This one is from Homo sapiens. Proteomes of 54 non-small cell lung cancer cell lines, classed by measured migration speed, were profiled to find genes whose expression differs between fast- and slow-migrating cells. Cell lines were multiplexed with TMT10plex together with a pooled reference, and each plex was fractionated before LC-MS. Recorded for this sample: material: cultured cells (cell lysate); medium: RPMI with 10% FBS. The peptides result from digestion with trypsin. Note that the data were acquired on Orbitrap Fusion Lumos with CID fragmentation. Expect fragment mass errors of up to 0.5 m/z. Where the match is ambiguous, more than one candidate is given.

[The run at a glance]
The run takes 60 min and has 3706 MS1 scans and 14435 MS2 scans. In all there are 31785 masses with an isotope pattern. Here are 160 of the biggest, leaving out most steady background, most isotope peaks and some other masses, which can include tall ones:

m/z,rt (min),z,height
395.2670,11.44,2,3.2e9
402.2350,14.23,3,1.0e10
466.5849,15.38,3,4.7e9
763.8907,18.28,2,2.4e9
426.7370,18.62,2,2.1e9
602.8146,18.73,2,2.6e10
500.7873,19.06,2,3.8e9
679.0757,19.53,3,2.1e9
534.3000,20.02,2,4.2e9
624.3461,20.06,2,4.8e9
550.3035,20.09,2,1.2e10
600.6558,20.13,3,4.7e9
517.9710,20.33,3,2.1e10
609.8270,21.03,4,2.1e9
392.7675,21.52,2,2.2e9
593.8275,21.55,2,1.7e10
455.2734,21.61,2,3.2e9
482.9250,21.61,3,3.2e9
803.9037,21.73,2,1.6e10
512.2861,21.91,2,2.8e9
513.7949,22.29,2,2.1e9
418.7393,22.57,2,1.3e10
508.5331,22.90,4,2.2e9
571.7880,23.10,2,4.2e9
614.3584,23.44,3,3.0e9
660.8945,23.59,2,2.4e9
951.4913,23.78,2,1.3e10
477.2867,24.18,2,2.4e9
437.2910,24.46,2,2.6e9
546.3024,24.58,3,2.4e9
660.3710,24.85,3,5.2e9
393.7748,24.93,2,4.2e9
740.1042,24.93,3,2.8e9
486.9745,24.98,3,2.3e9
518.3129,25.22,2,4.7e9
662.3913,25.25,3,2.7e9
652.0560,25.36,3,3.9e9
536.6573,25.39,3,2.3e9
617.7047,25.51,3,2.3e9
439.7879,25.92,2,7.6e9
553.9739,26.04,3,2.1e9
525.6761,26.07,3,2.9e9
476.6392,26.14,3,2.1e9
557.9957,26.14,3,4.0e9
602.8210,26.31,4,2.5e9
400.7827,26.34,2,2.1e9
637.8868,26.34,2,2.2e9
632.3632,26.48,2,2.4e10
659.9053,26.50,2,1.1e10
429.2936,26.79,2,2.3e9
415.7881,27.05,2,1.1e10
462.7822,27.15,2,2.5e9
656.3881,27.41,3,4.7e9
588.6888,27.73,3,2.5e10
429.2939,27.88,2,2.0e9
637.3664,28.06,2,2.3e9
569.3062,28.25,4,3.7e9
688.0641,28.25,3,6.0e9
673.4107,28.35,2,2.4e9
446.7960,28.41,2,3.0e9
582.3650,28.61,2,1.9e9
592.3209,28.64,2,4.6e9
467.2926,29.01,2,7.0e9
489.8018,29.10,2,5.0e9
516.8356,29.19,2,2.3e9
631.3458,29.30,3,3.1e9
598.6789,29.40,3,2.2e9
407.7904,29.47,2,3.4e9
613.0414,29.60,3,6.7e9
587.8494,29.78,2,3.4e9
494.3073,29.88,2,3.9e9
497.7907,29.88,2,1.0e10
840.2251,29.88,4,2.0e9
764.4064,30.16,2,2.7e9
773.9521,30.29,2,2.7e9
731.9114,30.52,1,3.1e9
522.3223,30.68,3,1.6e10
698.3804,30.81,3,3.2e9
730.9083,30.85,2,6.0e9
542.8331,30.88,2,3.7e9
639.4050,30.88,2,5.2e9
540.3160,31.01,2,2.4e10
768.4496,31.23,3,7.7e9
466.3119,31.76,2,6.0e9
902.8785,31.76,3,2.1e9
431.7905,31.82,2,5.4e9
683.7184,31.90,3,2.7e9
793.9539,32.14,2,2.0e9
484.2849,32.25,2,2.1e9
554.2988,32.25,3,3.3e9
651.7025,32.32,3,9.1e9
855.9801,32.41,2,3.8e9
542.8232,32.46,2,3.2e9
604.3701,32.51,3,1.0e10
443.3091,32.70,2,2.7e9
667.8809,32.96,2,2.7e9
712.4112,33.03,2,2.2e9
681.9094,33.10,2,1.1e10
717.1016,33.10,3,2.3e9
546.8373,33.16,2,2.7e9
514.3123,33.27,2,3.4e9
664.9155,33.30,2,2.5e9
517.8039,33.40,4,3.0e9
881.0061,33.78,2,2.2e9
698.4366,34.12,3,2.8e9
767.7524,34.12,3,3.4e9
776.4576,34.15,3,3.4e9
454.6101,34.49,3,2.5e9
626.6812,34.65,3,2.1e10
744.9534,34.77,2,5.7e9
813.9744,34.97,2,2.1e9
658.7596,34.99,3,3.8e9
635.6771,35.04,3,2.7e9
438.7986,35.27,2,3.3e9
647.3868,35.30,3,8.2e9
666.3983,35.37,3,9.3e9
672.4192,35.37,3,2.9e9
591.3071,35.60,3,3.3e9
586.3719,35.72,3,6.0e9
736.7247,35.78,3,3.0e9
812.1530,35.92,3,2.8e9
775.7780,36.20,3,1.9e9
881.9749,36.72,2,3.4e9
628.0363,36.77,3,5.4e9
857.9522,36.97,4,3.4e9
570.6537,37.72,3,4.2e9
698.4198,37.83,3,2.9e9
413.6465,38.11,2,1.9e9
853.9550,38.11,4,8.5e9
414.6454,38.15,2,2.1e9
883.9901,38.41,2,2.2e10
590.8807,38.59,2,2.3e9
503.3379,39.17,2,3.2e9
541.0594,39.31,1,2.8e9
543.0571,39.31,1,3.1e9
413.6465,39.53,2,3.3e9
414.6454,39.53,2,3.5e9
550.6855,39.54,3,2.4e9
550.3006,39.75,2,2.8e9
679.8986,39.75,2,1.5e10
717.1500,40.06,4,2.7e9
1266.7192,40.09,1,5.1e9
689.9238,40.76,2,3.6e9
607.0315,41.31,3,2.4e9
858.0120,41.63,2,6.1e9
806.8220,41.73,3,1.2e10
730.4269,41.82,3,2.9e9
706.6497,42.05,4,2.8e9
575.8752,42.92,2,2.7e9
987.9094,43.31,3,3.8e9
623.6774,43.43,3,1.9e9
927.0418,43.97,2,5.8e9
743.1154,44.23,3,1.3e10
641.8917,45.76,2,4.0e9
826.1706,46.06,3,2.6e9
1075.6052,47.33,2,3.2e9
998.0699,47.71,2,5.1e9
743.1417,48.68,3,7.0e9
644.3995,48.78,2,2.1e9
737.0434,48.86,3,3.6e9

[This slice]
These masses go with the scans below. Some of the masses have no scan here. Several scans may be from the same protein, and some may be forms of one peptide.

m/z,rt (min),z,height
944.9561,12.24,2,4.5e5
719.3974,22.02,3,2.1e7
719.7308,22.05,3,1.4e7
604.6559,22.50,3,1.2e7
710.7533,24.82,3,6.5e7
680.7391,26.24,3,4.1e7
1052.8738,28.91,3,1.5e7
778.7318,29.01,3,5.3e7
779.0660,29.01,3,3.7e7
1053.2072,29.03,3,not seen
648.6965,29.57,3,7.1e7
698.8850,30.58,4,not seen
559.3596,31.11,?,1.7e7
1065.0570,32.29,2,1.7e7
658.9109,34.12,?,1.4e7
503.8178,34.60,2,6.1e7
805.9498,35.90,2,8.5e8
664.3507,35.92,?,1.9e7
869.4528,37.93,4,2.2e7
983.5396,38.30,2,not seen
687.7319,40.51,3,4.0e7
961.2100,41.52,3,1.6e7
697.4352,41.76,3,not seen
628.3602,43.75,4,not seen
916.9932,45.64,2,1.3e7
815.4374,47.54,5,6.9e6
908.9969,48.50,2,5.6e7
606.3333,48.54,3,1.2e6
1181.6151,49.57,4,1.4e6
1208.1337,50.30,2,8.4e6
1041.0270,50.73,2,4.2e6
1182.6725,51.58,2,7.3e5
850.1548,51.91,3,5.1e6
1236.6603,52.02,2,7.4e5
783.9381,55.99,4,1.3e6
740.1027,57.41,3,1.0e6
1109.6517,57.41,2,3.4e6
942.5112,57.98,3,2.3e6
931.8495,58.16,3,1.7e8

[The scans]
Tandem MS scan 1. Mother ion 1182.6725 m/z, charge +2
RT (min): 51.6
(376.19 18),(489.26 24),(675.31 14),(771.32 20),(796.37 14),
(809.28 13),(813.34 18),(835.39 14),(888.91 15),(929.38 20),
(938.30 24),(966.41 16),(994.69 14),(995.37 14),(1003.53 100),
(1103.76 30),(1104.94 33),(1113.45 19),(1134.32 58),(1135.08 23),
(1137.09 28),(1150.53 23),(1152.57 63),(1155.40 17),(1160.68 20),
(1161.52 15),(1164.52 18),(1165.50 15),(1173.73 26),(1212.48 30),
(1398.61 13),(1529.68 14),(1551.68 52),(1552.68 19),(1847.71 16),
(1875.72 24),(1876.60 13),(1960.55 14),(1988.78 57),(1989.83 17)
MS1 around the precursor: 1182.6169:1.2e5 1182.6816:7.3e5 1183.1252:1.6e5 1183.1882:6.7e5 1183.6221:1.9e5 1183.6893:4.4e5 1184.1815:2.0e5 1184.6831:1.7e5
Rank 1: [TMT6plex]-ELNARPLEVFMC[Carbamidomethyl]SVLK[TMT6plex], confident, 99%
Peak labels:
ion	m/z
y(1)	376.19
y(2)	489.26
y(4)	675.31
y(5)	835.39
y(6)	966.41
y(7)	1113.45
y(8)	1212.48
y(11)	1551.68
y(15)^2+	1003.53
b(5)	813.34
b(8)	1152.57
b(10)	1398.61
b(11)	1529.68
b(13)^2+	888.91
b(14)	1875.72
b(15)	1988.78
b(5)-NH3	796.37
precursor-H2O^2+	1173.73
y(11) M+1	1552.68
b(14) M+1	1876.60
b(15) M+1	1989.83

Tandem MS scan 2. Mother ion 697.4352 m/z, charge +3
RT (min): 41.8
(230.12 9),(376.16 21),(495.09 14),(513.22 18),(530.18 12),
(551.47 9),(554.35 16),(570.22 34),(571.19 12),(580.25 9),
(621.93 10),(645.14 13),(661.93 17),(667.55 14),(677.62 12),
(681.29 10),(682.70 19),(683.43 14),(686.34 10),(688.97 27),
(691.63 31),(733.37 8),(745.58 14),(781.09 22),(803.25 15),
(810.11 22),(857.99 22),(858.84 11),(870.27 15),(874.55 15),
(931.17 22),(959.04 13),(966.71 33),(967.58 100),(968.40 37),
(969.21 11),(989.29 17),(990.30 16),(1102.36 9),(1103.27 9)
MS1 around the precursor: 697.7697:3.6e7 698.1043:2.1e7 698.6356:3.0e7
Rank 1: [TMT6plex]-LEEGVLLSWTK[TMT6plex]K[TMT6plex], confident, 99%
Peak labels:
ion	m/z
y(1)	376.16
y(2)	733.37
y(5)^2+	554.35
y(7)^2+	667.55
y(9)^2+	745.58
y(10)^2+	810.11
y(11)^2+	874.55
b(11)^2+	857.99
precursor-H2O^3+	691.63

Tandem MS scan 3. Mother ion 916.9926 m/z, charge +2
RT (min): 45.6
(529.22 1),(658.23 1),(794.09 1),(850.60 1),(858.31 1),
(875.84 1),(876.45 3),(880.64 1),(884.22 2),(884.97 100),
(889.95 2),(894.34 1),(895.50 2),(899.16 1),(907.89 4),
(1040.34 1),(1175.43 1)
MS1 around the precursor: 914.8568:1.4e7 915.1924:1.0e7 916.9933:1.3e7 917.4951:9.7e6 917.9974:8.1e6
Rank 1: [TMT6plex]-GLEESLGM[Oxidation]VAQALNR, tentative, 60% / something else, tentative, 40%
Peak labels:
ion	m/z
precursor-H2O^2+	907.89

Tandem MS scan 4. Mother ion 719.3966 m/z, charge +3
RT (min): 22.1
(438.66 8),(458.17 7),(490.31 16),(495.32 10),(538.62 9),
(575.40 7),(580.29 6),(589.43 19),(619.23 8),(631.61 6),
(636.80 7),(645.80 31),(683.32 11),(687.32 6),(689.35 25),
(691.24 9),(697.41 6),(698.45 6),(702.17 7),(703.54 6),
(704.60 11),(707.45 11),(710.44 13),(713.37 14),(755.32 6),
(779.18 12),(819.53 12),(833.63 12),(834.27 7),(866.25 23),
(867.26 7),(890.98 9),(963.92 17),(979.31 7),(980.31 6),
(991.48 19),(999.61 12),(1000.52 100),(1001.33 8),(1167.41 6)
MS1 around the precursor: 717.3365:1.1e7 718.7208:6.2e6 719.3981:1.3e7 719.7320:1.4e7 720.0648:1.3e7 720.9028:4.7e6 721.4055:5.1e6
Rank 1: [TMT6plex]-C[Carbamidomethyl]EK[TMT6plex]ISTLSC[Carbamidomethyl]ENK[TMT6plex], confident, 99%
Peak labels:
ion	m/z
y(3)	619.23
y(4)	779.18
y(5)	866.25
y(6)	979.31
y(8)	1167.41
y(10)^2+	819.53
b(3)^2+	438.66
b(4)^2+	495.32
b(5)^2+	538.62
b(6)^2+	589.43
b(7)^2+	645.80
b(8)^2+	689.35
b(10)^2+	833.63
b(11)^2+	890.98
y(8)-H2O^2+	575.40
b(6)-H2O^2+	580.29
b(7)-H2O^2+	636.80
y(2) or y(6)^2+	490.31
precursor-H2O^3+	713.37
y(5) M+1	867.26

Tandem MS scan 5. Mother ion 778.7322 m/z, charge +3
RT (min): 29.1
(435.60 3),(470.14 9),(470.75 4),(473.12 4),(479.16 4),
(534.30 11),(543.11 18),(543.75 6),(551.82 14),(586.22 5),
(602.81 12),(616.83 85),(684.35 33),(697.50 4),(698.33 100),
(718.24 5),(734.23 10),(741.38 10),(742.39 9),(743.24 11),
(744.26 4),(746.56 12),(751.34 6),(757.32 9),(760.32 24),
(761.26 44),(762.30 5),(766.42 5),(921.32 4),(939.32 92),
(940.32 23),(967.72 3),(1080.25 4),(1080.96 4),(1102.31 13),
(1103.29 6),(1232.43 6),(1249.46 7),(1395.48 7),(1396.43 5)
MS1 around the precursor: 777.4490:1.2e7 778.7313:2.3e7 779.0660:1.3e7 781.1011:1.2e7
Rank 1: [TMT6plex]-HVQM[Oxidation]ESQFYPTPNEIIR, confident, 99%
Peak labels:
ion	m/z
y(8)	939.32
y(8)^2+	470.14
y(9)	1102.31
y(9)^2+	551.82
y(10)	1249.46
b(5)^2+	435.60
b(6)^2+	479.16
b(8)	1232.43
b(8)^2+	616.83
b(9)	1395.48
b(9)^2+	698.33
b(10)^2+	746.56
b(16)^2+	1080.25
y(8)-H2O	921.32
b(7)-H2O^2+	534.30
y(6) or b(4)	741.38
y(9) M+1	1103.29
b(9) M+1	1396.43

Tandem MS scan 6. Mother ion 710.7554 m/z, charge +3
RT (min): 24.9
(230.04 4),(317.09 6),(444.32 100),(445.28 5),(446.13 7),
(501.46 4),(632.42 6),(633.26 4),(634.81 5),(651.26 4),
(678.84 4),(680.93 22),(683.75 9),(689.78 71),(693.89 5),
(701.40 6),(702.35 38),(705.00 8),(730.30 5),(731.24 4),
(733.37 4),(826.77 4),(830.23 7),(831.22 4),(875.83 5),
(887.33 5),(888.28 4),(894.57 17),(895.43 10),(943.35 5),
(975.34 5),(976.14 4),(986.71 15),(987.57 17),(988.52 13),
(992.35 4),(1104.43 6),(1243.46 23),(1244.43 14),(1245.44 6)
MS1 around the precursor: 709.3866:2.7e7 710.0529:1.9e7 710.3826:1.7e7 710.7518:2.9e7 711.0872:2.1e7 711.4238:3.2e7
Rank 1: [TMT6plex]-LSAAEEIQGDGPK[TMT6plex]K[TMT6plex], confident, 98%
Peak labels:
ion	m/z
y(2)	733.37
y(4)	887.33
y(4)^2+	444.32
y(13)^2+	894.57
b(5)	701.40
b(6)	830.23
b(7)	943.35
b(10)	1243.46
b(6) M+1	831.22
b(10) M+1	1244.43

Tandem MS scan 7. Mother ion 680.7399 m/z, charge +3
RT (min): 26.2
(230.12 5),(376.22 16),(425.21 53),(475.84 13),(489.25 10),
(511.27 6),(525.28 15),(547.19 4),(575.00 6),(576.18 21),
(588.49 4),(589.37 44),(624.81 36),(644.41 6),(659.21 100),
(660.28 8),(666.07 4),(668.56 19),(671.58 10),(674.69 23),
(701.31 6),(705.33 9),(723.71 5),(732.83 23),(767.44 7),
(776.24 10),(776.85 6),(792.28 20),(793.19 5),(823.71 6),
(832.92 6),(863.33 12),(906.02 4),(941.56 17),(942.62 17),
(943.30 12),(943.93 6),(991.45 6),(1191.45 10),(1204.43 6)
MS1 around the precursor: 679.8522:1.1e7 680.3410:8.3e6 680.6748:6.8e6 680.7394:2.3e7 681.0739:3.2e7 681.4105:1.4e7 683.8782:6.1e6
Rank 1: [TMT6plex]-K[TMT6plex]FDTVQASESLK[TMT6plex], confident, 99%
Peak labels:
ion	m/z
y(1)	376.22
y(2)	489.25
y(3)	576.18
y(4)	705.33
y(5)	792.28
y(6)	863.33
y(7)	991.45
y(9)	1191.45
b(3)^2+	425.21
b(4)^2+	475.84
b(5)^2+	525.28
b(6)^2+	589.37
b(7)^2+	624.81
b(8)^2+	668.56
b(9)^2+	732.83
b(10)^2+	776.24
b(11)^2+	832.92
b(8)-H2O^2+	659.21
b(9)-H2O^2+	723.71
b(10)-H2O^2+	767.44
precursor-H2O^3+	674.69
y(5) M+1	793.19

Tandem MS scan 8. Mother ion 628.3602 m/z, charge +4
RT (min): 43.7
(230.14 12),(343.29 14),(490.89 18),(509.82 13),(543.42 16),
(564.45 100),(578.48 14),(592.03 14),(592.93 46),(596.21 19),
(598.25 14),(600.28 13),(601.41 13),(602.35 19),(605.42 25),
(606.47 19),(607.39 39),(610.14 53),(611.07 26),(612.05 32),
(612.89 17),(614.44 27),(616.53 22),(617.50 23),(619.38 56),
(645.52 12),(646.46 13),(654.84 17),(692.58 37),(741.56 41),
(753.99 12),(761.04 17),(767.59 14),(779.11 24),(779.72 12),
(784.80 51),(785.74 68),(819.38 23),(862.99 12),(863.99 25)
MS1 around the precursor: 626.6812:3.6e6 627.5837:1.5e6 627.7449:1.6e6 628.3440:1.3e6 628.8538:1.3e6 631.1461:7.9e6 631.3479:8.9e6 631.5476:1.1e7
Rank 1: [TMT6plex]-AIRDMC[Carbamidomethyl]LEK[TMT6plex]DTLGLFLR at M+1, fairly confident, 95%
Peak labels:
ion	m/z
y(5)	605.42
y(7)	819.38
y(9)^2+	646.46
y(11)^2+	767.59
b(4)^2+	343.29
b(8)^2+	610.14
b(10)^3+	564.45
b(11)^3+	598.25
b(14)^3+	692.58
b(15)^3+	741.56

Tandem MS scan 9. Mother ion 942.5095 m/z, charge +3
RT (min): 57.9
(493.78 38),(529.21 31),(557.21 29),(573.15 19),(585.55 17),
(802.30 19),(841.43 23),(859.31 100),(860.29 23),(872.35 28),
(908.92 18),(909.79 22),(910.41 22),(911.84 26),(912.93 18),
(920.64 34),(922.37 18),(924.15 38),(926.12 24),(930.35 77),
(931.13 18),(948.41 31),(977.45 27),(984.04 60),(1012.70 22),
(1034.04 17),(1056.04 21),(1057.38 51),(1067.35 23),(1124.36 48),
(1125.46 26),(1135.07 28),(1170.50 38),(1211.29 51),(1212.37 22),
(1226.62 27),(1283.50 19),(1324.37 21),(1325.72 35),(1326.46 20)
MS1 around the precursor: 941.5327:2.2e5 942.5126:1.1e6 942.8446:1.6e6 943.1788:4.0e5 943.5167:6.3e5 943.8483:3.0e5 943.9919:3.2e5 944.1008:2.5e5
Rank 1: [TMT6plex]-DLVTTLGGALLW[Dioxidation]LSGHAGTQAQGAAR, fairly confident, 90%
Peak labels:
ion	m/z
y(6)	573.15
y(8)	802.30
y(9)	859.31
y(10)	930.35
y(11)	1067.35
y(12)	1124.36
y(13)	1211.29
y(14)	1324.37
y(18)^2+	920.64
y(20)^2+	977.45
y(21)^2+	1034.04
y(23)^2+	1135.07
b(3)	557.21
b(6)	872.35
b(8)^2+	493.78
b(9)	1057.38
b(10)	1170.50
b(11)	1283.50
b(16)^2+	948.41
b(17)^2+	984.04
b(18)^2+	1012.70
b(22)^2+	1226.62
b(25)^2+	1326.46
a(3)	529.21
y(18)-NH3^2+ or y(18)-H2O^2+	911.84
y(9) M+1	860.29
y(12) M+1	1125.46
y(13) M+1	1212.37

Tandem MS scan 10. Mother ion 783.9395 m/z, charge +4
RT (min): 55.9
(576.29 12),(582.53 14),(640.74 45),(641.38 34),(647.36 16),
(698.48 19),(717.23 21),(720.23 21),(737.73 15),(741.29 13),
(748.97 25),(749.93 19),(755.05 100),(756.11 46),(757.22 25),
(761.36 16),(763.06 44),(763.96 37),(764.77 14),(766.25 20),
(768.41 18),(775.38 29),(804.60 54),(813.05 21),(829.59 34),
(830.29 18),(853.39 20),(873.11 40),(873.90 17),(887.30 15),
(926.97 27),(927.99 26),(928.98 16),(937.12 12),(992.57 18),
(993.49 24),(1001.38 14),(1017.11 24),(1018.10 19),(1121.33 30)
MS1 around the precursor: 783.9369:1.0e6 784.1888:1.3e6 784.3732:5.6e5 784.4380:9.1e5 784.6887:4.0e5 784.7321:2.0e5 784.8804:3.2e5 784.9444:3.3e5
Rank 1: [TMT6plex]-GLNELMNVC[Carbamidomethyl]QHVLDK[TMT6plex]FEASIK[TMT6plex], confident, 99%
Peak labels:
ion	m/z
y(3)	576.29
y(4)	647.36
y(8)^2+	698.48
y(10)^2+	804.60
y(11)^2+	873.11
y(11)^3+	582.53
y(12)^2+	937.12
y(13)^2+	1017.11
b(6)	887.30
b(7)	1001.38
b(12)^2+	813.05
b(14)^2+	926.97
b(17)^3+	829.59
b(18)^3+	853.39

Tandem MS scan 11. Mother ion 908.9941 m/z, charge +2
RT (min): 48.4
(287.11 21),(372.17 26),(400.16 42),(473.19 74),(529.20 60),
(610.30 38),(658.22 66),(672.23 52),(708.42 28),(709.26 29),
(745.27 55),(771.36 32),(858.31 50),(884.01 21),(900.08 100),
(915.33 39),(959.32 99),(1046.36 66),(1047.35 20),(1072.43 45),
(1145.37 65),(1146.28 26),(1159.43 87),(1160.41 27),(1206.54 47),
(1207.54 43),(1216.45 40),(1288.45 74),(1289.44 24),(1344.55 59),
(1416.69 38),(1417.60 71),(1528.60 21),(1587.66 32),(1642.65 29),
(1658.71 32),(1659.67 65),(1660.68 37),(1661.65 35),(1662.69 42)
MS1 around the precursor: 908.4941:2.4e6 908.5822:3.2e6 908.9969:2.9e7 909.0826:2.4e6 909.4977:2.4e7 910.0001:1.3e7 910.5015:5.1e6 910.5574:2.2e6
Rank 1: [TMT6plex]-GLEESLGMVAQALNR, confident, 99%
Peak labels:
ion	m/z
y(4)	473.19
y(6)	672.23
y(7)	771.36
y(9)	959.32
y(10)	1072.43
y(11)	1159.43
y(12)	1288.45
y(13)	1417.60
y(13)^2+	709.26
b(1)	287.11
b(2)	400.16
b(3)	529.20
b(4)	658.22
b(5)	745.27
b(6)	858.31
b(7)	915.33
b(8)	1046.36
b(9)	1145.37
b(10)	1216.45
b(11)	1344.55
b(13)	1528.60
b(14)	1642.65
a(2)	372.17
precursor-H2O^2+	900.08
b(8) M+1	1047.35
b(9) M+1	1146.28
y(11) M+1	1160.41
y(12) M+1	1289.44

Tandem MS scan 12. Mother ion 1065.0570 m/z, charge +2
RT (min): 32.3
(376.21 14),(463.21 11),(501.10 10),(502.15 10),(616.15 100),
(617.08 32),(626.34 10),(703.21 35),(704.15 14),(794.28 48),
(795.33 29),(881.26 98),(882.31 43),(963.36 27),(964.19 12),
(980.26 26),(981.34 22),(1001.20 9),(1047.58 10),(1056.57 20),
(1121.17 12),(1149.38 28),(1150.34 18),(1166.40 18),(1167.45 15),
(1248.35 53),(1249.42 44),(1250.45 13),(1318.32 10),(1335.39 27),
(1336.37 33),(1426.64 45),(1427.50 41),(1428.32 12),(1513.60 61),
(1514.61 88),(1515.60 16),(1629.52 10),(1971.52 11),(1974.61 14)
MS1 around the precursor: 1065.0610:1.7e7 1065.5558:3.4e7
Rank 1: [TMT6plex]-AAEDSPYWVSPAYSK[TMT6plex], confident, 99%
Peak labels:
ion	m/z
y(1)	376.21
y(2)	463.21
y(3)	626.34
y(5)	794.28
y(6)	881.26
y(7)	980.26
y(8)	1166.40
y(10)	1426.64
y(11)	1513.60
b(3)	501.10
b(4)	616.15
b(5)	703.21
b(7)	963.36
b(8)	1149.38
b(9)	1248.35
b(10)	1335.39
b(4) M+1	617.08
b(5) M+1	704.15
y(5) M+1	795.33
y(6) M+1	882.31
b(7) M+1	964.19
b(8) M+1	1150.34
y(8) M+1	1167.45
b(9) M+1	1249.42
y(10) M+1	1427.50

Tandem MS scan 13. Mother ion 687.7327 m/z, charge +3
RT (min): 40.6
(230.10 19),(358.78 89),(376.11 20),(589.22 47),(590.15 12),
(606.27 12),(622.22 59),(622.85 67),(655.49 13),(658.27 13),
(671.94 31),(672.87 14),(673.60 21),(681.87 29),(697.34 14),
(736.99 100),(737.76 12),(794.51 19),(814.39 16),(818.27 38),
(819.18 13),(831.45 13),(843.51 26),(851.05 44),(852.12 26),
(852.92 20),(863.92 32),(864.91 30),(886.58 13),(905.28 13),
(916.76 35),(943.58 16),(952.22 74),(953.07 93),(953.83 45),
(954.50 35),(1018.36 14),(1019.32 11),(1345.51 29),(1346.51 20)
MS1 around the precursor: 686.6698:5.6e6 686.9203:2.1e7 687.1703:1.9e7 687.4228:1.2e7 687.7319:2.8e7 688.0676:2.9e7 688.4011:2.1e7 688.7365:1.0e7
Rank 1: [TMT6plex]-MLDNDSILVDAIRK[TMT6plex], confident, 99%
Peak labels:
ion	m/z
y(1)	376.11
y(4)^2+	358.78
y(5)	831.45
y(9)^2+	622.85
y(11)^2+	736.99
y(12)^2+	794.51
y(13)^2+	851.05
b(3)	589.22
b(5)	818.27
b(6)	905.28
b(7)	1018.36
b(10)	1345.51
b(10)^2+	673.60
b(13)^2+	843.51
y(5)-NH3	814.39
precursor-H2O^3+	681.87
b(3) M+1	590.15
b(5) M+1	819.18
b(7) M+1	1019.32
b(10) M+1	1346.51

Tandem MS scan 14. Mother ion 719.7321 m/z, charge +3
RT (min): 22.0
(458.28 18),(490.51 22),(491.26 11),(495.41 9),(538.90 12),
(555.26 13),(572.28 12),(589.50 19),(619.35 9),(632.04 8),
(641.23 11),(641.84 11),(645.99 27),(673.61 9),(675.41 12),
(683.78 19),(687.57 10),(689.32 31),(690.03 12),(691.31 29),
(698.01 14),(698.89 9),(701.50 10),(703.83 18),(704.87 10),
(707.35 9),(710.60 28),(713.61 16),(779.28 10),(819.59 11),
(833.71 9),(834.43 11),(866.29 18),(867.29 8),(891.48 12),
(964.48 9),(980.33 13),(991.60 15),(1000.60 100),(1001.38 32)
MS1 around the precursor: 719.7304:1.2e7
Rank 1: [TMT6plex]-C[Carbamidomethyl]EK[TMT6plex]ISTLSC[Carbamidomethyl]ENK[TMT6plex] at M+1, confident, 99%
Peak labels:
ion	m/z
y(3)	619.35
y(4)	779.28
y(5)	866.29
y(9)^2+	641.23
y(10)^2+	819.59
b(4)^2+	495.41
b(5)^2+	538.90
b(6)^2+	589.50
b(7)^2+	645.99
b(8)^2+	689.32
y(6)^2+ or y(2)	490.51
precursor-H2O^3+	713.61
y(5) M+1	867.29

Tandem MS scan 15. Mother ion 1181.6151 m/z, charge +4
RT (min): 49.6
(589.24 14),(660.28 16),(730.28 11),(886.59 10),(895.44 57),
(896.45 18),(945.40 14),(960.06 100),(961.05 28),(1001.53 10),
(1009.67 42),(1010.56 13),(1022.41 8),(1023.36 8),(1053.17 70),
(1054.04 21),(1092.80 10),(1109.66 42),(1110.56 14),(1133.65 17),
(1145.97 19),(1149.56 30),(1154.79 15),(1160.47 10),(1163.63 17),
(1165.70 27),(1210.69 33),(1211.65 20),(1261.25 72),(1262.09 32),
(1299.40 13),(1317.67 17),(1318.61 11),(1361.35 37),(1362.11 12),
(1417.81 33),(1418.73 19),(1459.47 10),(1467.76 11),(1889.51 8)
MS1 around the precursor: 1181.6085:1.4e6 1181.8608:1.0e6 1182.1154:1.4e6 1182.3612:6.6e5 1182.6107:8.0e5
Rank 1: [TMT6plex]-M[Oxidation]VIASC[Carbamidomethyl]DYNC[Carbamidomethyl]SNEVLSITAMLSVPQC[Carbamidomethyl]FVRPTEAK[TMT6plex]K[TMT6plex] at M+1, fairly confident, 85% / something else, doubtful, 15%
Peak labels:
ion	m/z
y(12)^2+	960.06
y(13)^2+	1009.67
y(14)^2+	1053.17
y(15)^2+	1109.66
y(17)^2+	1210.69
y(18)^2+	1261.25
y(19)^2+	1317.67
y(20)^2+	1361.35
y(21)^2+	1417.81
y(22)^2+	1467.76
b(3)	589.24
b(4)	660.28
b(7)	1022.41
b(9)	1299.40
b(10)	1459.47
b(13)^2+	895.44
b(15)^2+	1001.53
b(17)-H2O^2+	1092.80

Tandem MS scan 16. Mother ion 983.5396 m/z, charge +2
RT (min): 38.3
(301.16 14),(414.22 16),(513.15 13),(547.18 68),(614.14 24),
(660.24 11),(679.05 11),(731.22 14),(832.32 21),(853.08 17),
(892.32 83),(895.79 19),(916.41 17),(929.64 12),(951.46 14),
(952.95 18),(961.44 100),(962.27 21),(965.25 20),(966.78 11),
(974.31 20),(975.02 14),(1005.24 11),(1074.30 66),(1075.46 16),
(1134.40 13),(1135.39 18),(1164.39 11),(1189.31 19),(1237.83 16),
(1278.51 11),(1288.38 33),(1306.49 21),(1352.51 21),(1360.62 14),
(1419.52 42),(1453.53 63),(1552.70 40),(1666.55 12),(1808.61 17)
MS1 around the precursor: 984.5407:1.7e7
Rank 1: [TMT6plex]-ALVTYDLETAIPSSTR, confident, 99%
Peak labels:
ion	m/z
y(5)	547.18
y(6)	660.24
y(7)	731.22
y(8)	832.32
y(9)	961.44
y(10)	1074.30
y(11)	1189.31
y(12)	1352.51
y(13)	1453.53
y(14)	1552.70
b(1)	301.16
b(2)	414.22
b(3)	513.15
b(4)	614.14
b(6)	892.32
b(7)	1005.24
b(8)	1134.40
b(10)	1306.49
b(11)	1419.52
b(10)-H2O	1288.38
a(10)	1278.51
precursor-H2O^2+	974.31
y(9) M+1	962.27
y(10) M+1	1075.46

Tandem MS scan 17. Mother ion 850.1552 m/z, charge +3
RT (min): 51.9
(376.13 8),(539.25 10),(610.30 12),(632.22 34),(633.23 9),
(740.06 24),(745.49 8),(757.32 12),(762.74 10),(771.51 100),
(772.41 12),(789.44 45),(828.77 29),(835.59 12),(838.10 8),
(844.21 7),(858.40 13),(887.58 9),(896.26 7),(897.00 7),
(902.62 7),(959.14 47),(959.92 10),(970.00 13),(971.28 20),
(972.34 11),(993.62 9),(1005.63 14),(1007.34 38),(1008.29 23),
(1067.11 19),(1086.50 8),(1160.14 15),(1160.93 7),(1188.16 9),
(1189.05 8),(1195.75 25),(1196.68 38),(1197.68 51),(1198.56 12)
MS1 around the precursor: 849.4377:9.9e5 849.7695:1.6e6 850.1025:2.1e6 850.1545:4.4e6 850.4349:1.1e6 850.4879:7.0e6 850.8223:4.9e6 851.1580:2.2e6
Rank 1: [TMT6plex]-WTDLFDNK[TMT6plex]VLTFAYK[TMT6plex], confident, 99%
Peak labels:
ion	m/z
y(1)	376.13
y(2)	539.25
y(3)	610.30
y(4)	757.32
y(5)	858.40
y(9)^2+	771.51
y(10)^2+	828.77
y(11)^2+	902.62
y(12)^2+	959.14
y(14)^2+	1067.11
b(3)	632.22
b(4)	745.49
b(6)	1007.34
b(8)^2+	740.06
b(9)^2+	789.44
b(11)^2+	896.26
b(12)^2+	970.00
b(13)^2+	1005.63
b(11)-H2O^2+	887.58
precursor-H2O^3+	844.21
b(3) M+1	633.23
b(6) M+1	1008.29

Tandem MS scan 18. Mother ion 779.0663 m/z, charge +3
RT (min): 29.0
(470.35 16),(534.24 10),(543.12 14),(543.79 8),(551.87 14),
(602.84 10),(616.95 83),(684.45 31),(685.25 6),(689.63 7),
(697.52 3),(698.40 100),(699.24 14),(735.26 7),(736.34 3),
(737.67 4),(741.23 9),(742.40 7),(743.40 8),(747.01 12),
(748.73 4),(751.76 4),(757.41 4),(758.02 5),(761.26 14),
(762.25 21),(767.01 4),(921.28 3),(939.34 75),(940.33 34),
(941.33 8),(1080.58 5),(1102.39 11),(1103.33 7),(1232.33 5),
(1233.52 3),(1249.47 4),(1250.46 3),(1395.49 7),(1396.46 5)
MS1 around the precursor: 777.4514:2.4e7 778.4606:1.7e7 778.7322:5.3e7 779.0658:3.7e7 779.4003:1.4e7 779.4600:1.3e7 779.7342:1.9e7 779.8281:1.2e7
Rank 1: [TMT6plex]-HVQM[Oxidation]ESQFYPTPNEIIR at M+1, fairly confident, 85% / something else, doubtful, 15%
Peak labels:
ion	m/z
y(8)	939.34
y(8)^2+	470.35
y(9)	1102.39
y(9)^2+	551.87
y(10)	1249.47
b(8)	1232.33
b(8)^2+	616.95
b(9)	1395.49
b(9)^2+	698.40
b(10)^2+	747.01
b(16)^2+	1080.58
b(7)-H2O^2+	534.24
b(10)-H2O^2+	737.67
b(7)^2+ or y(9)-NH3^2+	543.12
y(6) or b(4)	741.23
y(8) M+1	940.33
y(9) M+1	1103.33
b(8) M+1	1233.52
y(10) M+1	1250.46
b(9) M+1	1396.46

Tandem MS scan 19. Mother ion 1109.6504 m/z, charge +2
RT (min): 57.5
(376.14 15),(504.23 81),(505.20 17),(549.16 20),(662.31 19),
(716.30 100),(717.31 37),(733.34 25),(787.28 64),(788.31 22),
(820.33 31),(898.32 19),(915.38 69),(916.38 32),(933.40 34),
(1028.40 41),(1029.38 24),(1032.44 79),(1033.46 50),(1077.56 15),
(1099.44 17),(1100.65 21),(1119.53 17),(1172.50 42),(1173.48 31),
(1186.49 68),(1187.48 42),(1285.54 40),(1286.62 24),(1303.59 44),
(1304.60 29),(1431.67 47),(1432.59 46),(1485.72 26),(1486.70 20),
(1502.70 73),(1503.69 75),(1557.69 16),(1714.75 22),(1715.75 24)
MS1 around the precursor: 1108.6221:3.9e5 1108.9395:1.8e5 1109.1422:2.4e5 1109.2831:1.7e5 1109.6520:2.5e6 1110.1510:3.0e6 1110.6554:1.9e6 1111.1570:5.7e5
Rank 1: [TMT6plex]-TAFLASLVSALQAPDGAK[TMT6plex], confident, 99%
Peak labels:
ion	m/z
y(1)	376.14
y(3)	504.23
y(5)	716.30
y(6)	787.28
y(7)	915.38
y(8)	1028.40
y(9)	1099.44
y(10)	1186.49
y(11)	1285.54
y(13)	1485.72
b(3)	549.16
b(4)	662.31
b(5)	733.34
b(6)	820.33
b(7)	933.40
b(8)	1032.44
b(9)	1119.53
b(11)	1303.59
b(12)	1431.67
b(13)	1502.70
b(15)	1714.75
y(7)-NH3	898.32
b(10)-H2O	1172.50
precursor-H2O^2+	1100.65
y(3) M+1	505.20
y(5) M+1	717.31
y(6) M+1	788.31
y(7) M+1	916.38
y(8) M+1	1029.38
b(8) M+1	1033.46
b(10)-H2O M+1	1173.48
y(10) M+1	1187.48
y(11) M+1	1286.62
b(11) M+1	1304.60
b(12) M+1	1432.59
y(13) M+1	1486.70
b(13) M+1	1503.69
b(15) M+1	1715.75

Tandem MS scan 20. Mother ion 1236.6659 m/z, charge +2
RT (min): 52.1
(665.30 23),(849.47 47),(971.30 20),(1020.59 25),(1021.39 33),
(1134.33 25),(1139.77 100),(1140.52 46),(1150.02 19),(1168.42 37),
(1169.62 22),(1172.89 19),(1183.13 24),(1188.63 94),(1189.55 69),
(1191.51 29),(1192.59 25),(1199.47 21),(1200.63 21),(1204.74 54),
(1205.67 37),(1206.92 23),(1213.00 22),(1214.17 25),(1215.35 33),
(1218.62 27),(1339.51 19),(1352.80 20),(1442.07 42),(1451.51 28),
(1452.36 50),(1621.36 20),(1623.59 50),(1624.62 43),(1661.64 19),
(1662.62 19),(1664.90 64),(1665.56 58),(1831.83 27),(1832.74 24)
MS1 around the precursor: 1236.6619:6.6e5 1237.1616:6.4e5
Rank 1: [TMT6plex]-ANPEGLC[Carbamidomethyl]YGLFGDLAFAAK[TMT6plex], fairly confident, 90%
Peak labels:
ion	m/z
y(4)	665.30
y(6)	849.47
y(8)	1021.39
y(9)	1168.42
y(13)	1661.64
y(15)	1831.83
b(7)	971.30
b(8)	1134.33
b(9)	1191.51
b(11)	1451.51
b(13)	1623.59
y(17)-H2O^2+	1020.59
b(9) M+1	1192.59
b(13) M+1	1624.62
y(13) M+1	1662.62
y(15) M+1	1832.74

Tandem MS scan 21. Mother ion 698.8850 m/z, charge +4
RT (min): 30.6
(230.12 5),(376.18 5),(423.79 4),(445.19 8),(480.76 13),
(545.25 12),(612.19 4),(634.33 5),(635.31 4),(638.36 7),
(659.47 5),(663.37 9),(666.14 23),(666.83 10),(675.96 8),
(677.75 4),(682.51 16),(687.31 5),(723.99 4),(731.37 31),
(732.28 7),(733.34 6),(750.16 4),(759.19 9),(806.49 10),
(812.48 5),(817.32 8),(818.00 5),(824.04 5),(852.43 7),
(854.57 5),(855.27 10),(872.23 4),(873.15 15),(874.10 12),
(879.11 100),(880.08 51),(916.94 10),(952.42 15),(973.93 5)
Rank 1: [TMT6plex]-LC[Carbamidomethyl]MVRPC[Carbamidomethyl]EADLEENIK[TMT6plex]K[TMT6plex], confident, 99%
Peak labels:
ion	m/z
y(1)	376.18
y(3)^2+	423.79
y(4)^2+	480.76
y(5)^2+	545.25
y(7)^2+	666.83
y(8)^2+	723.99
y(10)^2+	824.04
y(12)^2+	952.42
b(3)	634.33
b(5)^2+	445.19
b(8)^2+	638.36
b(10)^2+	731.37
b(12)^2+	852.43
b(13)^2+	916.94
b(14)^2+	973.93
b(16)^3+	806.49

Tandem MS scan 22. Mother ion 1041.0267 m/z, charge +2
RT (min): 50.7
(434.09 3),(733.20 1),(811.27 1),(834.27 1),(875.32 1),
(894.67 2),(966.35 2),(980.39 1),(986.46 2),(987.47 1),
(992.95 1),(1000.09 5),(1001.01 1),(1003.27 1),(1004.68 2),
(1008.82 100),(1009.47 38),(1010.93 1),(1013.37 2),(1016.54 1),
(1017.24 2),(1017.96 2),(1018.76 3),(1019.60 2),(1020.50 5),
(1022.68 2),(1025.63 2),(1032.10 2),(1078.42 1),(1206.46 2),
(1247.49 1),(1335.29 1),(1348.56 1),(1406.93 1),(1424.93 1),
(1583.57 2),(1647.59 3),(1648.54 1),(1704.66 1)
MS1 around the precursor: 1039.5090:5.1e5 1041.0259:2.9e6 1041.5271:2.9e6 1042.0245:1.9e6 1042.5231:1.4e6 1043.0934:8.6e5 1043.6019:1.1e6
Rank 1: [TMT6plex]-M[Oxidation]QQLEQMLTALDQMR, fairly confident, 90%
Peak labels:
ion	m/z
y(3)	434.09
y(6)	733.20
y(10)	1206.46
b(8)	1247.49
b(9)	1348.56
b(12)	1647.59
b(12) M+1	1648.54

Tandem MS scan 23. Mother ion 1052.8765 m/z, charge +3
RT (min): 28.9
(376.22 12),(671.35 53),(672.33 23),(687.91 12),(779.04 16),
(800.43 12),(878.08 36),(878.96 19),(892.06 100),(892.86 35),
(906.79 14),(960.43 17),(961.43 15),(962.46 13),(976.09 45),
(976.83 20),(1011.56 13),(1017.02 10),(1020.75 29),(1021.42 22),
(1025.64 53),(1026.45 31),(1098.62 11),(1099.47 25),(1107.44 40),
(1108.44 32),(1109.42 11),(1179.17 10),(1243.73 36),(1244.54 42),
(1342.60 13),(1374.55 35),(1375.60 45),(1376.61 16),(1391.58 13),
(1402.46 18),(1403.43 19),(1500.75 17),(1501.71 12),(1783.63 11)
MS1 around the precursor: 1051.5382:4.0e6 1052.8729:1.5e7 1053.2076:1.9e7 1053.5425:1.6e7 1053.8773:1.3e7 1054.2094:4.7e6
Rank 1: [TMT6plex]-SRPNASGGAAC[Carbamidomethyl]SGPGPEPAVFC[Carbamidomethyl]EPVVK[TMT6plex], fairly confident, 90%
Peak labels:
ion	m/z
y(1)	376.22
y(4)	671.35
y(5)	800.43
y(6)	960.43
y(7)	1107.44
y(10)	1374.55
y(10)^2+	687.91
y(14)^2+	878.08
y(15)^2+	906.79
y(25)^2+	1342.60
b(13)	1402.46
b(15)^2+	779.04
b(17)^2+	892.06
b(19)^2+	976.09
b(20)^2+	1025.64
b(21)^2+	1099.47
b(22)^2+	1179.17
b(23)^2+	1243.73
b(26)^2+	1391.58
y(17)-NH3^2+ or y(17)-H2O^2+	1021.42
y(4) M+1	672.33
y(7) M+1	1108.44
b(13) M+1	1403.43

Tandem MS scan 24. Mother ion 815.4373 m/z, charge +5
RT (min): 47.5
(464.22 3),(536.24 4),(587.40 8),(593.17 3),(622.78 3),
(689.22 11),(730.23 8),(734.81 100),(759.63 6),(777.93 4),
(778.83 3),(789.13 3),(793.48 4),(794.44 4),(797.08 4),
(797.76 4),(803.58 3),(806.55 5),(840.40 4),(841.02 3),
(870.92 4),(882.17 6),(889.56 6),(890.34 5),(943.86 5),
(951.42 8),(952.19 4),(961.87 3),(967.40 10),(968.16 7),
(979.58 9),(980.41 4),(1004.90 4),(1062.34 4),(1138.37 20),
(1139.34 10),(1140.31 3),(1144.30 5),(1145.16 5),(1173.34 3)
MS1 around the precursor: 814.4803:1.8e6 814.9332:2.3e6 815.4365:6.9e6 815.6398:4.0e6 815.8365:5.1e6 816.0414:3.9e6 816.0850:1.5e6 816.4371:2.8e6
Rank 1: [TMT6plex]-TFDSIVMDPK[TMT6plex]K[TMT6plex]DVLIEFYAPWC[Carbamidomethyl]GHC[Carbamidomethyl]K[TMT6plex], confident, 99%
Peak labels:
ion	m/z
y(2)	536.24
y(4)	730.23
y(7)	1173.34
y(7)^2+	587.40
y(14)^2+	1004.90
y(18)^3+	979.58
b(3)	593.17
b(5)	793.48
b(8)	1138.37
b(19)^3+	967.40

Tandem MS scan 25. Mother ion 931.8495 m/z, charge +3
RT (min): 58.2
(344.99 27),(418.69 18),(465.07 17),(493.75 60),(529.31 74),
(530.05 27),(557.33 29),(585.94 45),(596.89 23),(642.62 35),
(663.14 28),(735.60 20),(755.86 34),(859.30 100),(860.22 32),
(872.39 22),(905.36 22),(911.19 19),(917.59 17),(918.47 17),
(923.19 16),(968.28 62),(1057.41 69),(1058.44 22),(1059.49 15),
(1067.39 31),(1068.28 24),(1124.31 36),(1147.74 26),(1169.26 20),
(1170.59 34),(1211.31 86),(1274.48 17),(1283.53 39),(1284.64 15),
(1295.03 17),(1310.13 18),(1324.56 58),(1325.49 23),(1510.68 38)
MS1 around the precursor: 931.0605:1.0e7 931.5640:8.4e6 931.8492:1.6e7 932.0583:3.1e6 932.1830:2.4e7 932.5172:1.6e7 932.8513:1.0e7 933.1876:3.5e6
Compared with scan 9, the neutral mass is about 31.98 Da lighter. The peaks in common include scan 9's b(9), b(10), b(11), y(9), y(11), y(12), y(13) and y(14). Moved by the same mass, divided by the ion's charge: that scan's b(17)^2+ to 968.28, b(25)^2+ to 1310.13.
Rank 1: [TMT6plex]-DLVTTLGGALLWLSGHAGTQAQGAAR, confident, 99%
Peak labels:
ion	m/z
y(9)	859.30
y(11)	1067.39
y(12)	1124.31
y(13)	1211.31
y(14)	1324.56
y(14)^2+	663.14
y(15)	1510.68
y(15)^2+	755.86
b(1)	344.99
b(3)	557.33
b(6)	872.39
b(8)^2+	493.75
b(9)	1057.41
b(10)	1170.59
b(10)^2+	585.94
b(11)	1283.53
b(17)^2+	968.28
b(24)^2+	1274.48
b(25)^2+	1310.13
a(3)	529.31
y(9) M+1	860.22
b(9) M+1	1058.44
y(11) M+1	1068.28
b(11) M+1	1284.64
y(14) M+1	1325.49

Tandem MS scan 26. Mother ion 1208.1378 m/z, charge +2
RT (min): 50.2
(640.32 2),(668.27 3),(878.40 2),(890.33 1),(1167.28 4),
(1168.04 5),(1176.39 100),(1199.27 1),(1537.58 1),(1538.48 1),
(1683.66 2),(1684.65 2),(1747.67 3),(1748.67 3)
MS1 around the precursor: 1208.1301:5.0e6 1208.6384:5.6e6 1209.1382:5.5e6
Rank 1: [TMT6plex]-GNGPLPLGGSGLM[Oxidation]EEMSALLAR, tentative, 50% / [TMT6plex]-GNGPLPLGGSGLMEEM[Oxidation]SALLAR, doubtful, 5% / something else, tentative, 45%
These differ only in where the modification sits.
Peak labels (top candidate):
ion	m/z
y(8)	890.33
y(15)	1537.58
y(17)	1747.67
b(5)	668.27
b(7)	878.40
a(5)	640.32
y(15) M+1	1538.48
y(17) M+1	1748.67

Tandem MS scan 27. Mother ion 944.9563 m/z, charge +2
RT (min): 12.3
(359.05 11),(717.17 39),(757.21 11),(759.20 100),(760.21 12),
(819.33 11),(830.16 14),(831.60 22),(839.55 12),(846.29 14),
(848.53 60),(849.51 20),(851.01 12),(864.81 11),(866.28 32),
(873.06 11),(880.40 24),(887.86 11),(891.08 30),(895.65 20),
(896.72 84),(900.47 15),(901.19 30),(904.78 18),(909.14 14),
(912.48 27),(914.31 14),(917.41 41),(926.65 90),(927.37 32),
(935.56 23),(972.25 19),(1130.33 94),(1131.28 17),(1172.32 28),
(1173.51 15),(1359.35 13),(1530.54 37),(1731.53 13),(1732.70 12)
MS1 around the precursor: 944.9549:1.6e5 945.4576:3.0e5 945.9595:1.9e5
Rank 1: [TMT6plex]-EGGGGGDAAAAEGGAGAAASR, fairly confident, 90%
Peak labels:
ion	m/z
y(9)	717.17
y(10)	846.29
y(11)	917.41
y(14)	1130.33
y(17)	1359.35
y(20)	1530.54
b(1)	359.05
b(7)	759.20
b(8)	830.16
b(9)	901.19
b(10)	972.25
b(12)	1172.32
precursor-H2O^2+	935.56
b(7) M+1	760.21
y(14) M+1	1131.28
b(12) M+1	1173.51

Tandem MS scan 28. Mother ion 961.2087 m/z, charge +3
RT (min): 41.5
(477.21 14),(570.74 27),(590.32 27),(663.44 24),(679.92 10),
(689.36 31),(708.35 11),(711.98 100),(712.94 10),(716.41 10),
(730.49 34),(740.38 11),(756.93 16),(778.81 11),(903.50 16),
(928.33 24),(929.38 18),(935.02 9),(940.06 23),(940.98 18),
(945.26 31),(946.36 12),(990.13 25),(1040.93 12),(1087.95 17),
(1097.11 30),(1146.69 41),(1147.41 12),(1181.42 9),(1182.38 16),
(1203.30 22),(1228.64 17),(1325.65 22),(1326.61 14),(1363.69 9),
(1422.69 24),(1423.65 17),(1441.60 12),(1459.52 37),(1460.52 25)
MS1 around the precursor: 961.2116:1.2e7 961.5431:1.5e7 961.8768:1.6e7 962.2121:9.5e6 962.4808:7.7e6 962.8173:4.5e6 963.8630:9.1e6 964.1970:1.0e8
Rank 1: [TMT6plex]-VREVSQPDW[Dioxidation]TPPPEVTLVLTK[TMT6plex], fairly confident, 90%
Peak labels:
ion	m/z
y(2)	477.21
y(3)	590.32
y(4)	689.36
y(6)	903.50
y(9)	1228.64
y(10)	1325.65
y(10)^2+	663.44
y(11)	1422.69
y(11)^2+	711.98
b(6)	928.33
b(8)^2+	570.74
b(9)^2+	679.92
b(10)	1459.52
b(10)^2+	730.49
b(11)^2+	778.81
b(15)^2+	990.13
b(16)^2+	1040.93
b(17)^2+	1097.11
b(18)^2+	1146.69
b(19)^2+	1203.30
b(10)-H2O	1441.60
b(17)-H2O^2+	1087.95
b(6) M+1	929.38
y(10) M+1	1326.61
y(11) M+1	1423.65
b(10) M+1	1460.52

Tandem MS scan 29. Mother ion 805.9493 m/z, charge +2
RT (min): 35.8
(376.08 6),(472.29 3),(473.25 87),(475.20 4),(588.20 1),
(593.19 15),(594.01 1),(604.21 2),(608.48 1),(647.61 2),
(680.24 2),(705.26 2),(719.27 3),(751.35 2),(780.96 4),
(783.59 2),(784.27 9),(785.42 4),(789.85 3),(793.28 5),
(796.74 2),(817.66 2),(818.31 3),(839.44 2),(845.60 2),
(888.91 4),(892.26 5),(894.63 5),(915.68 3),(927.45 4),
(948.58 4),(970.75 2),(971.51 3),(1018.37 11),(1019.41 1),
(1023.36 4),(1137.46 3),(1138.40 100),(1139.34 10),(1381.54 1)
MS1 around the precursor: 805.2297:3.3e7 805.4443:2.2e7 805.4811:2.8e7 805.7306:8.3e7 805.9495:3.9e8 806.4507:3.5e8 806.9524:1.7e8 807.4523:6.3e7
Relative to scan 24, this peptide measures about 2462.27 Da lighter. Recurring here: that scan's b(3), b(5) and b(8).
Rank 1: [TMT6plex]-TFDSIVMDPK[TMT6plex], confident, 99%
Peak labels:
ion	m/z
y(1)	376.08
y(2)	473.25
y(3)	588.20
y(4)	719.27
y(5)	818.31
y(7)	1018.37
b(3)	593.19
b(4)	680.24
b(5)	793.28
b(6)	892.26
b(7)	1023.36
b(8)	1138.40
b(3) M+1	594.01
y(7) M+1	1019.41
b(8) M+1	1139.34

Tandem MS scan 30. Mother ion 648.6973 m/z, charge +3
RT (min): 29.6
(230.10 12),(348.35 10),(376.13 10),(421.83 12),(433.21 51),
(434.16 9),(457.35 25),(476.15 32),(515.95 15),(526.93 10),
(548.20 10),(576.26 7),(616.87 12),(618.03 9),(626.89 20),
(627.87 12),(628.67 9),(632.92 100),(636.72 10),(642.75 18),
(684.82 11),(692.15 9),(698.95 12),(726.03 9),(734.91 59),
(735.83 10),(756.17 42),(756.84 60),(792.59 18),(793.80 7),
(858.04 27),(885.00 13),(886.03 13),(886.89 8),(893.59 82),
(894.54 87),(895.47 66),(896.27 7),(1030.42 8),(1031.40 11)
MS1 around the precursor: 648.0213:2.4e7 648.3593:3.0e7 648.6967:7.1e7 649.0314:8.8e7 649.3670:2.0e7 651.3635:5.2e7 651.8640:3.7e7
Rank 1: [TMT6plex]-MDSESLFK[TMT6plex]DGK[TMT6plex], confident, 99%
Peak labels:
ion	m/z
y(1)	376.13
y(2)	433.21
y(3)	548.20
y(5)^2+	526.93
y(7)^2+	626.89
y(9)^2+	734.91
y(10)^2+	792.59
b(2)	476.15
b(4)	692.15
b(8)^2+	698.95
b(9)^2+	756.84
y(9)-H2O^2+	726.03
precursor-H2O^3+	642.75
y(2) M+1	434.16

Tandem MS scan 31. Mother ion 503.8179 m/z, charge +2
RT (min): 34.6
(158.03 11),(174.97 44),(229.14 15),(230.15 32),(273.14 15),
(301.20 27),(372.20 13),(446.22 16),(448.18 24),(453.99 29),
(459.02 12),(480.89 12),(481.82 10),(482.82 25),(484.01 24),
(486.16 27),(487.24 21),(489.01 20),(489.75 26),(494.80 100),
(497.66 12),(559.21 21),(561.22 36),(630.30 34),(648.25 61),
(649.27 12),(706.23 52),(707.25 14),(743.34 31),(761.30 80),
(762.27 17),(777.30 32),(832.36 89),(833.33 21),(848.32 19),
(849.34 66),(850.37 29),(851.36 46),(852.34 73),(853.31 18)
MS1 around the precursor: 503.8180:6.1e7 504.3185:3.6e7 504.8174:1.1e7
Rank 1: [TMT6plex]-AFLSLAR, confident, 99%
Peak labels:
ion	m/z
y(1)	174.97
y(4)	446.22
y(5)	559.21
y(6)	706.23
b(1)	301.20
b(2)	448.18
b(3)	561.22
b(4)	648.25
b(5)	761.30
b(6)	832.36
y(1)-NH3	158.03
b(5)-H2O	743.34
a(1)	273.14
precursor-H2O^2+	494.80
b(4) M+1	649.27
y(6) M+1	707.25
b(5) M+1	762.27
b(6) M+1	833.33

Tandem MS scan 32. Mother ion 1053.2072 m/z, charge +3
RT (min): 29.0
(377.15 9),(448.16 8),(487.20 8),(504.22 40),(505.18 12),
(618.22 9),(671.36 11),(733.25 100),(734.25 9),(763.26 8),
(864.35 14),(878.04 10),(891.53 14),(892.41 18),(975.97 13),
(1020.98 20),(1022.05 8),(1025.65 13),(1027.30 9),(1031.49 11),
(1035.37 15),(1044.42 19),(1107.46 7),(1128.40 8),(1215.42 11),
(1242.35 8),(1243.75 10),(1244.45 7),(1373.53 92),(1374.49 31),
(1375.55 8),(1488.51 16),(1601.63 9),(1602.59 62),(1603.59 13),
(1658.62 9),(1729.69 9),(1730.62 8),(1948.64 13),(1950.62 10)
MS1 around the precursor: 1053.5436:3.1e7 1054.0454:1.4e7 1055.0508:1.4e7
Rank 1: [TMT6plex]-SRPNASGGAAC[Carbamidomethyl]SGPGPEPAVFC[Carbamidomethyl]EPVVK[TMT6plex] at M+1, tentative, 55% / something else, tentative, 45%
Peak labels:
ion	m/z
y(4)	671.36
y(7)	1107.46
y(14)^2+	878.04
b(9)	1027.30
b(17)^2+	892.41
b(19)	1950.62
b(19)^2+	975.97
b(20)^2+	1025.65
b(23)^2+	1243.75
y(17)-H2O^2+	1020.98

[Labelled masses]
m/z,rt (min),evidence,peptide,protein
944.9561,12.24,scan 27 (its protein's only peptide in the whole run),[TMT6plex]-EGGGGGDAAAAEGGAGAAASR,KSR1 (rests on one peptide)
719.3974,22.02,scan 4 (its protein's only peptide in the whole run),[TMT6plex]-C[Carbamidomethyl]EK[TMT6plex]ISTLSC[Carbamidomethyl]ENK[TMT6plex],IL18 (rests on one peptide)
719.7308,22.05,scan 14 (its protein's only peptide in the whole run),[TMT6plex]-C[Carbamidomethyl]EK[TMT6plex]ISTLSC[Carbamidomethyl]ENK[TMT6plex] at M+1,IL18 (rests on one peptide)
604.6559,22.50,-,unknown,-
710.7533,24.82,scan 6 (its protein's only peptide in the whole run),[TMT6plex]-LSAAEEIQGDGPK[TMT6plex]K[TMT6plex],PATL1 (rests on one peptide)
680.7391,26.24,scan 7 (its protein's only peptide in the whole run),[TMT6plex]-K[TMT6plex]FDTVQASESLK[TMT6plex],ALKBH8 (rests on one peptide)
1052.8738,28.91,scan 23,[TMT6plex]-SRPNASGGAAC[Carbamidomethyl]SGPGPEPAVFC[Carbamidomethyl]EPVVK[TMT6plex],PDE12
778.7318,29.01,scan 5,[TMT6plex]-HVQM[Oxidation]ESQFYPTPNEIIR,HKDC1
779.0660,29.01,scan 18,[TMT6plex]-HVQM[Oxidation]ESQFYPTPNEIIR at M+1,HKDC1
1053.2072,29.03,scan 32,[TMT6plex]-SRPNASGGAAC[Carbamidomethyl]SGPGPEPAVFC[Carbamidomethyl]EPVVK[TMT6plex] at M+1 (uncertain),"PDE12, if the peptide is right"
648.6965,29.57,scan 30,[TMT6plex]-MDSESLFK[TMT6plex]DGK[TMT6plex],GMPPA
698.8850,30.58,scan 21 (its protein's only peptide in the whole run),[TMT6plex]-LC[Carbamidomethyl]MVRPC[Carbamidomethyl]EADLEENIK[TMT6plex]K[TMT6plex],CCN2 (rests on one peptide)
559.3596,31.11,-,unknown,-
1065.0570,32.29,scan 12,[TMT6plex]-AAEDSPYWVSPAYSK[TMT6plex],WDR70
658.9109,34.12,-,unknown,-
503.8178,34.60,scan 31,[TMT6plex]-AFLSLAR,ATM
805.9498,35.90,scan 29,[TMT6plex]-TFDSIVMDPK[TMT6plex],PDIA4
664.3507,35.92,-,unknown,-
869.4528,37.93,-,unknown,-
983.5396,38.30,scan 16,[TMT6plex]-ALVTYDLETAIPSSTR,ATM
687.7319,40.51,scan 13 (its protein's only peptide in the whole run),[TMT6plex]-MLDNDSILVDAIRK[TMT6plex],CNOT3 (rests on one peptide)
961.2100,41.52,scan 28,[TMT6plex]-VREVSQPDW[Dioxidation]TPPPEVTLVLTK[TMT6plex],PDIA4
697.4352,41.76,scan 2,[TMT6plex]-LEEGVLLSWTK[TMT6plex]K[TMT6plex],HKDC1
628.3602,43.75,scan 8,[TMT6plex]-AIRDMC[Carbamidomethyl]LEK[TMT6plex]DTLGLFLR at M+1,SNRNP200
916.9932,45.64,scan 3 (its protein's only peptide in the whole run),[TMT6plex]-GLEESLGM[Oxidation]VAQALNR (uncertain),"OVCA2, if the peptide is right (rests on one peptide)"
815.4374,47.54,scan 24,[TMT6plex]-TFDSIVMDPK[TMT6plex]K[TMT6plex]DVLIEFYAPWC[Carbamidomethyl]GHC[Carbamidomethyl]K[TMT6plex],PDIA4
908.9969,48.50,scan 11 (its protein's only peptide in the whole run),[TMT6plex]-GLEESLGMVAQALNR,OVCA2 (rests on one peptide)
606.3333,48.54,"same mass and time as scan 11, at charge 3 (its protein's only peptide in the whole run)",[TMT6plex]-GLEESLGMVAQALNR,OVCA2 (rests on one peptide)
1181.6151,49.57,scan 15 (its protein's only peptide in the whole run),[TMT6plex]-M[Oxidation]VIASC[Carbamidomethyl]DYNC[Carbamidomethyl]SNEVLSITAMLSVPQC[Carbamidomethyl]FVRPTEAK[TMT6plex]K[TMT6plex] at M+1,DHX15 (rests on one peptide)
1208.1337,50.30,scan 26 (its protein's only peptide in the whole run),[TMT6plex]-GNGPLPLGGSGLM[Oxidation]EEMSALLAR (uncertain),"ENAH, if the peptide is right (rests on one peptide)"
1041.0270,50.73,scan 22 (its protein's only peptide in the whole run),[TMT6plex]-M[Oxidation]QQLEQMLTALDQMR,STAT3 (rests on one peptide)
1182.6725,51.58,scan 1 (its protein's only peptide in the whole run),[TMT6plex]-ELNARPLEVFMC[Carbamidomethyl]SVLK[TMT6plex],SAR1B (rests on one peptide)
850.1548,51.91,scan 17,[TMT6plex]-WTDLFDNK[TMT6plex]VLTFAYK[TMT6plex],TPP2
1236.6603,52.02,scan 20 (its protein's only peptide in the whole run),[TMT6plex]-ANPEGLC[Carbamidomethyl]YGLFGDLAFAAK[TMT6plex],WDR24 (rests on one peptide)
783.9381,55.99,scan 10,[TMT6plex]-GLNELMNVC[Carbamidomethyl]QHVLDK[TMT6plex]FEASIK[TMT6plex],POLR1D
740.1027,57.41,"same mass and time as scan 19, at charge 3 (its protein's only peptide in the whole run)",[TMT6plex]-TAFLASLVSALQAPDGAK[TMT6plex],TEP1 (rests on one peptide)
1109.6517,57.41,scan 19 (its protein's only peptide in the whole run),[TMT6plex]-TAFLASLVSALQAPDGAK[TMT6plex],TEP1 (rests on one peptide)
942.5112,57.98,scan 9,[TMT6plex]-DLVTTLGGALLW[Dioxidation]LSGHAGTQAQGAAR,TYMP
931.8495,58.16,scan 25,[TMT6plex]-DLVTTLGGALLWLSGHAGTQAQGAAR,TYMP

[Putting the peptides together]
- Scans 2, 5 and 18: 2 peptides of Hexokinase HKDC1 (HKDC1, Q2TB90). These scans cover residues 104-120 and 163-174 of its 917 residues.
- Scans 16 and 31: 2 peptides of Serine-protein kinase ATM (ATM, Q13315). These scans cover residues 2045-2060 and 2386-2392 of its 3056 residues.
- Scans 24, 28 and 29: 3 peptides of Protein disulfide-isomerase A4 (PDIA4, P13667). These scans cover residues 164-184 and 534-559 of its 645 residues.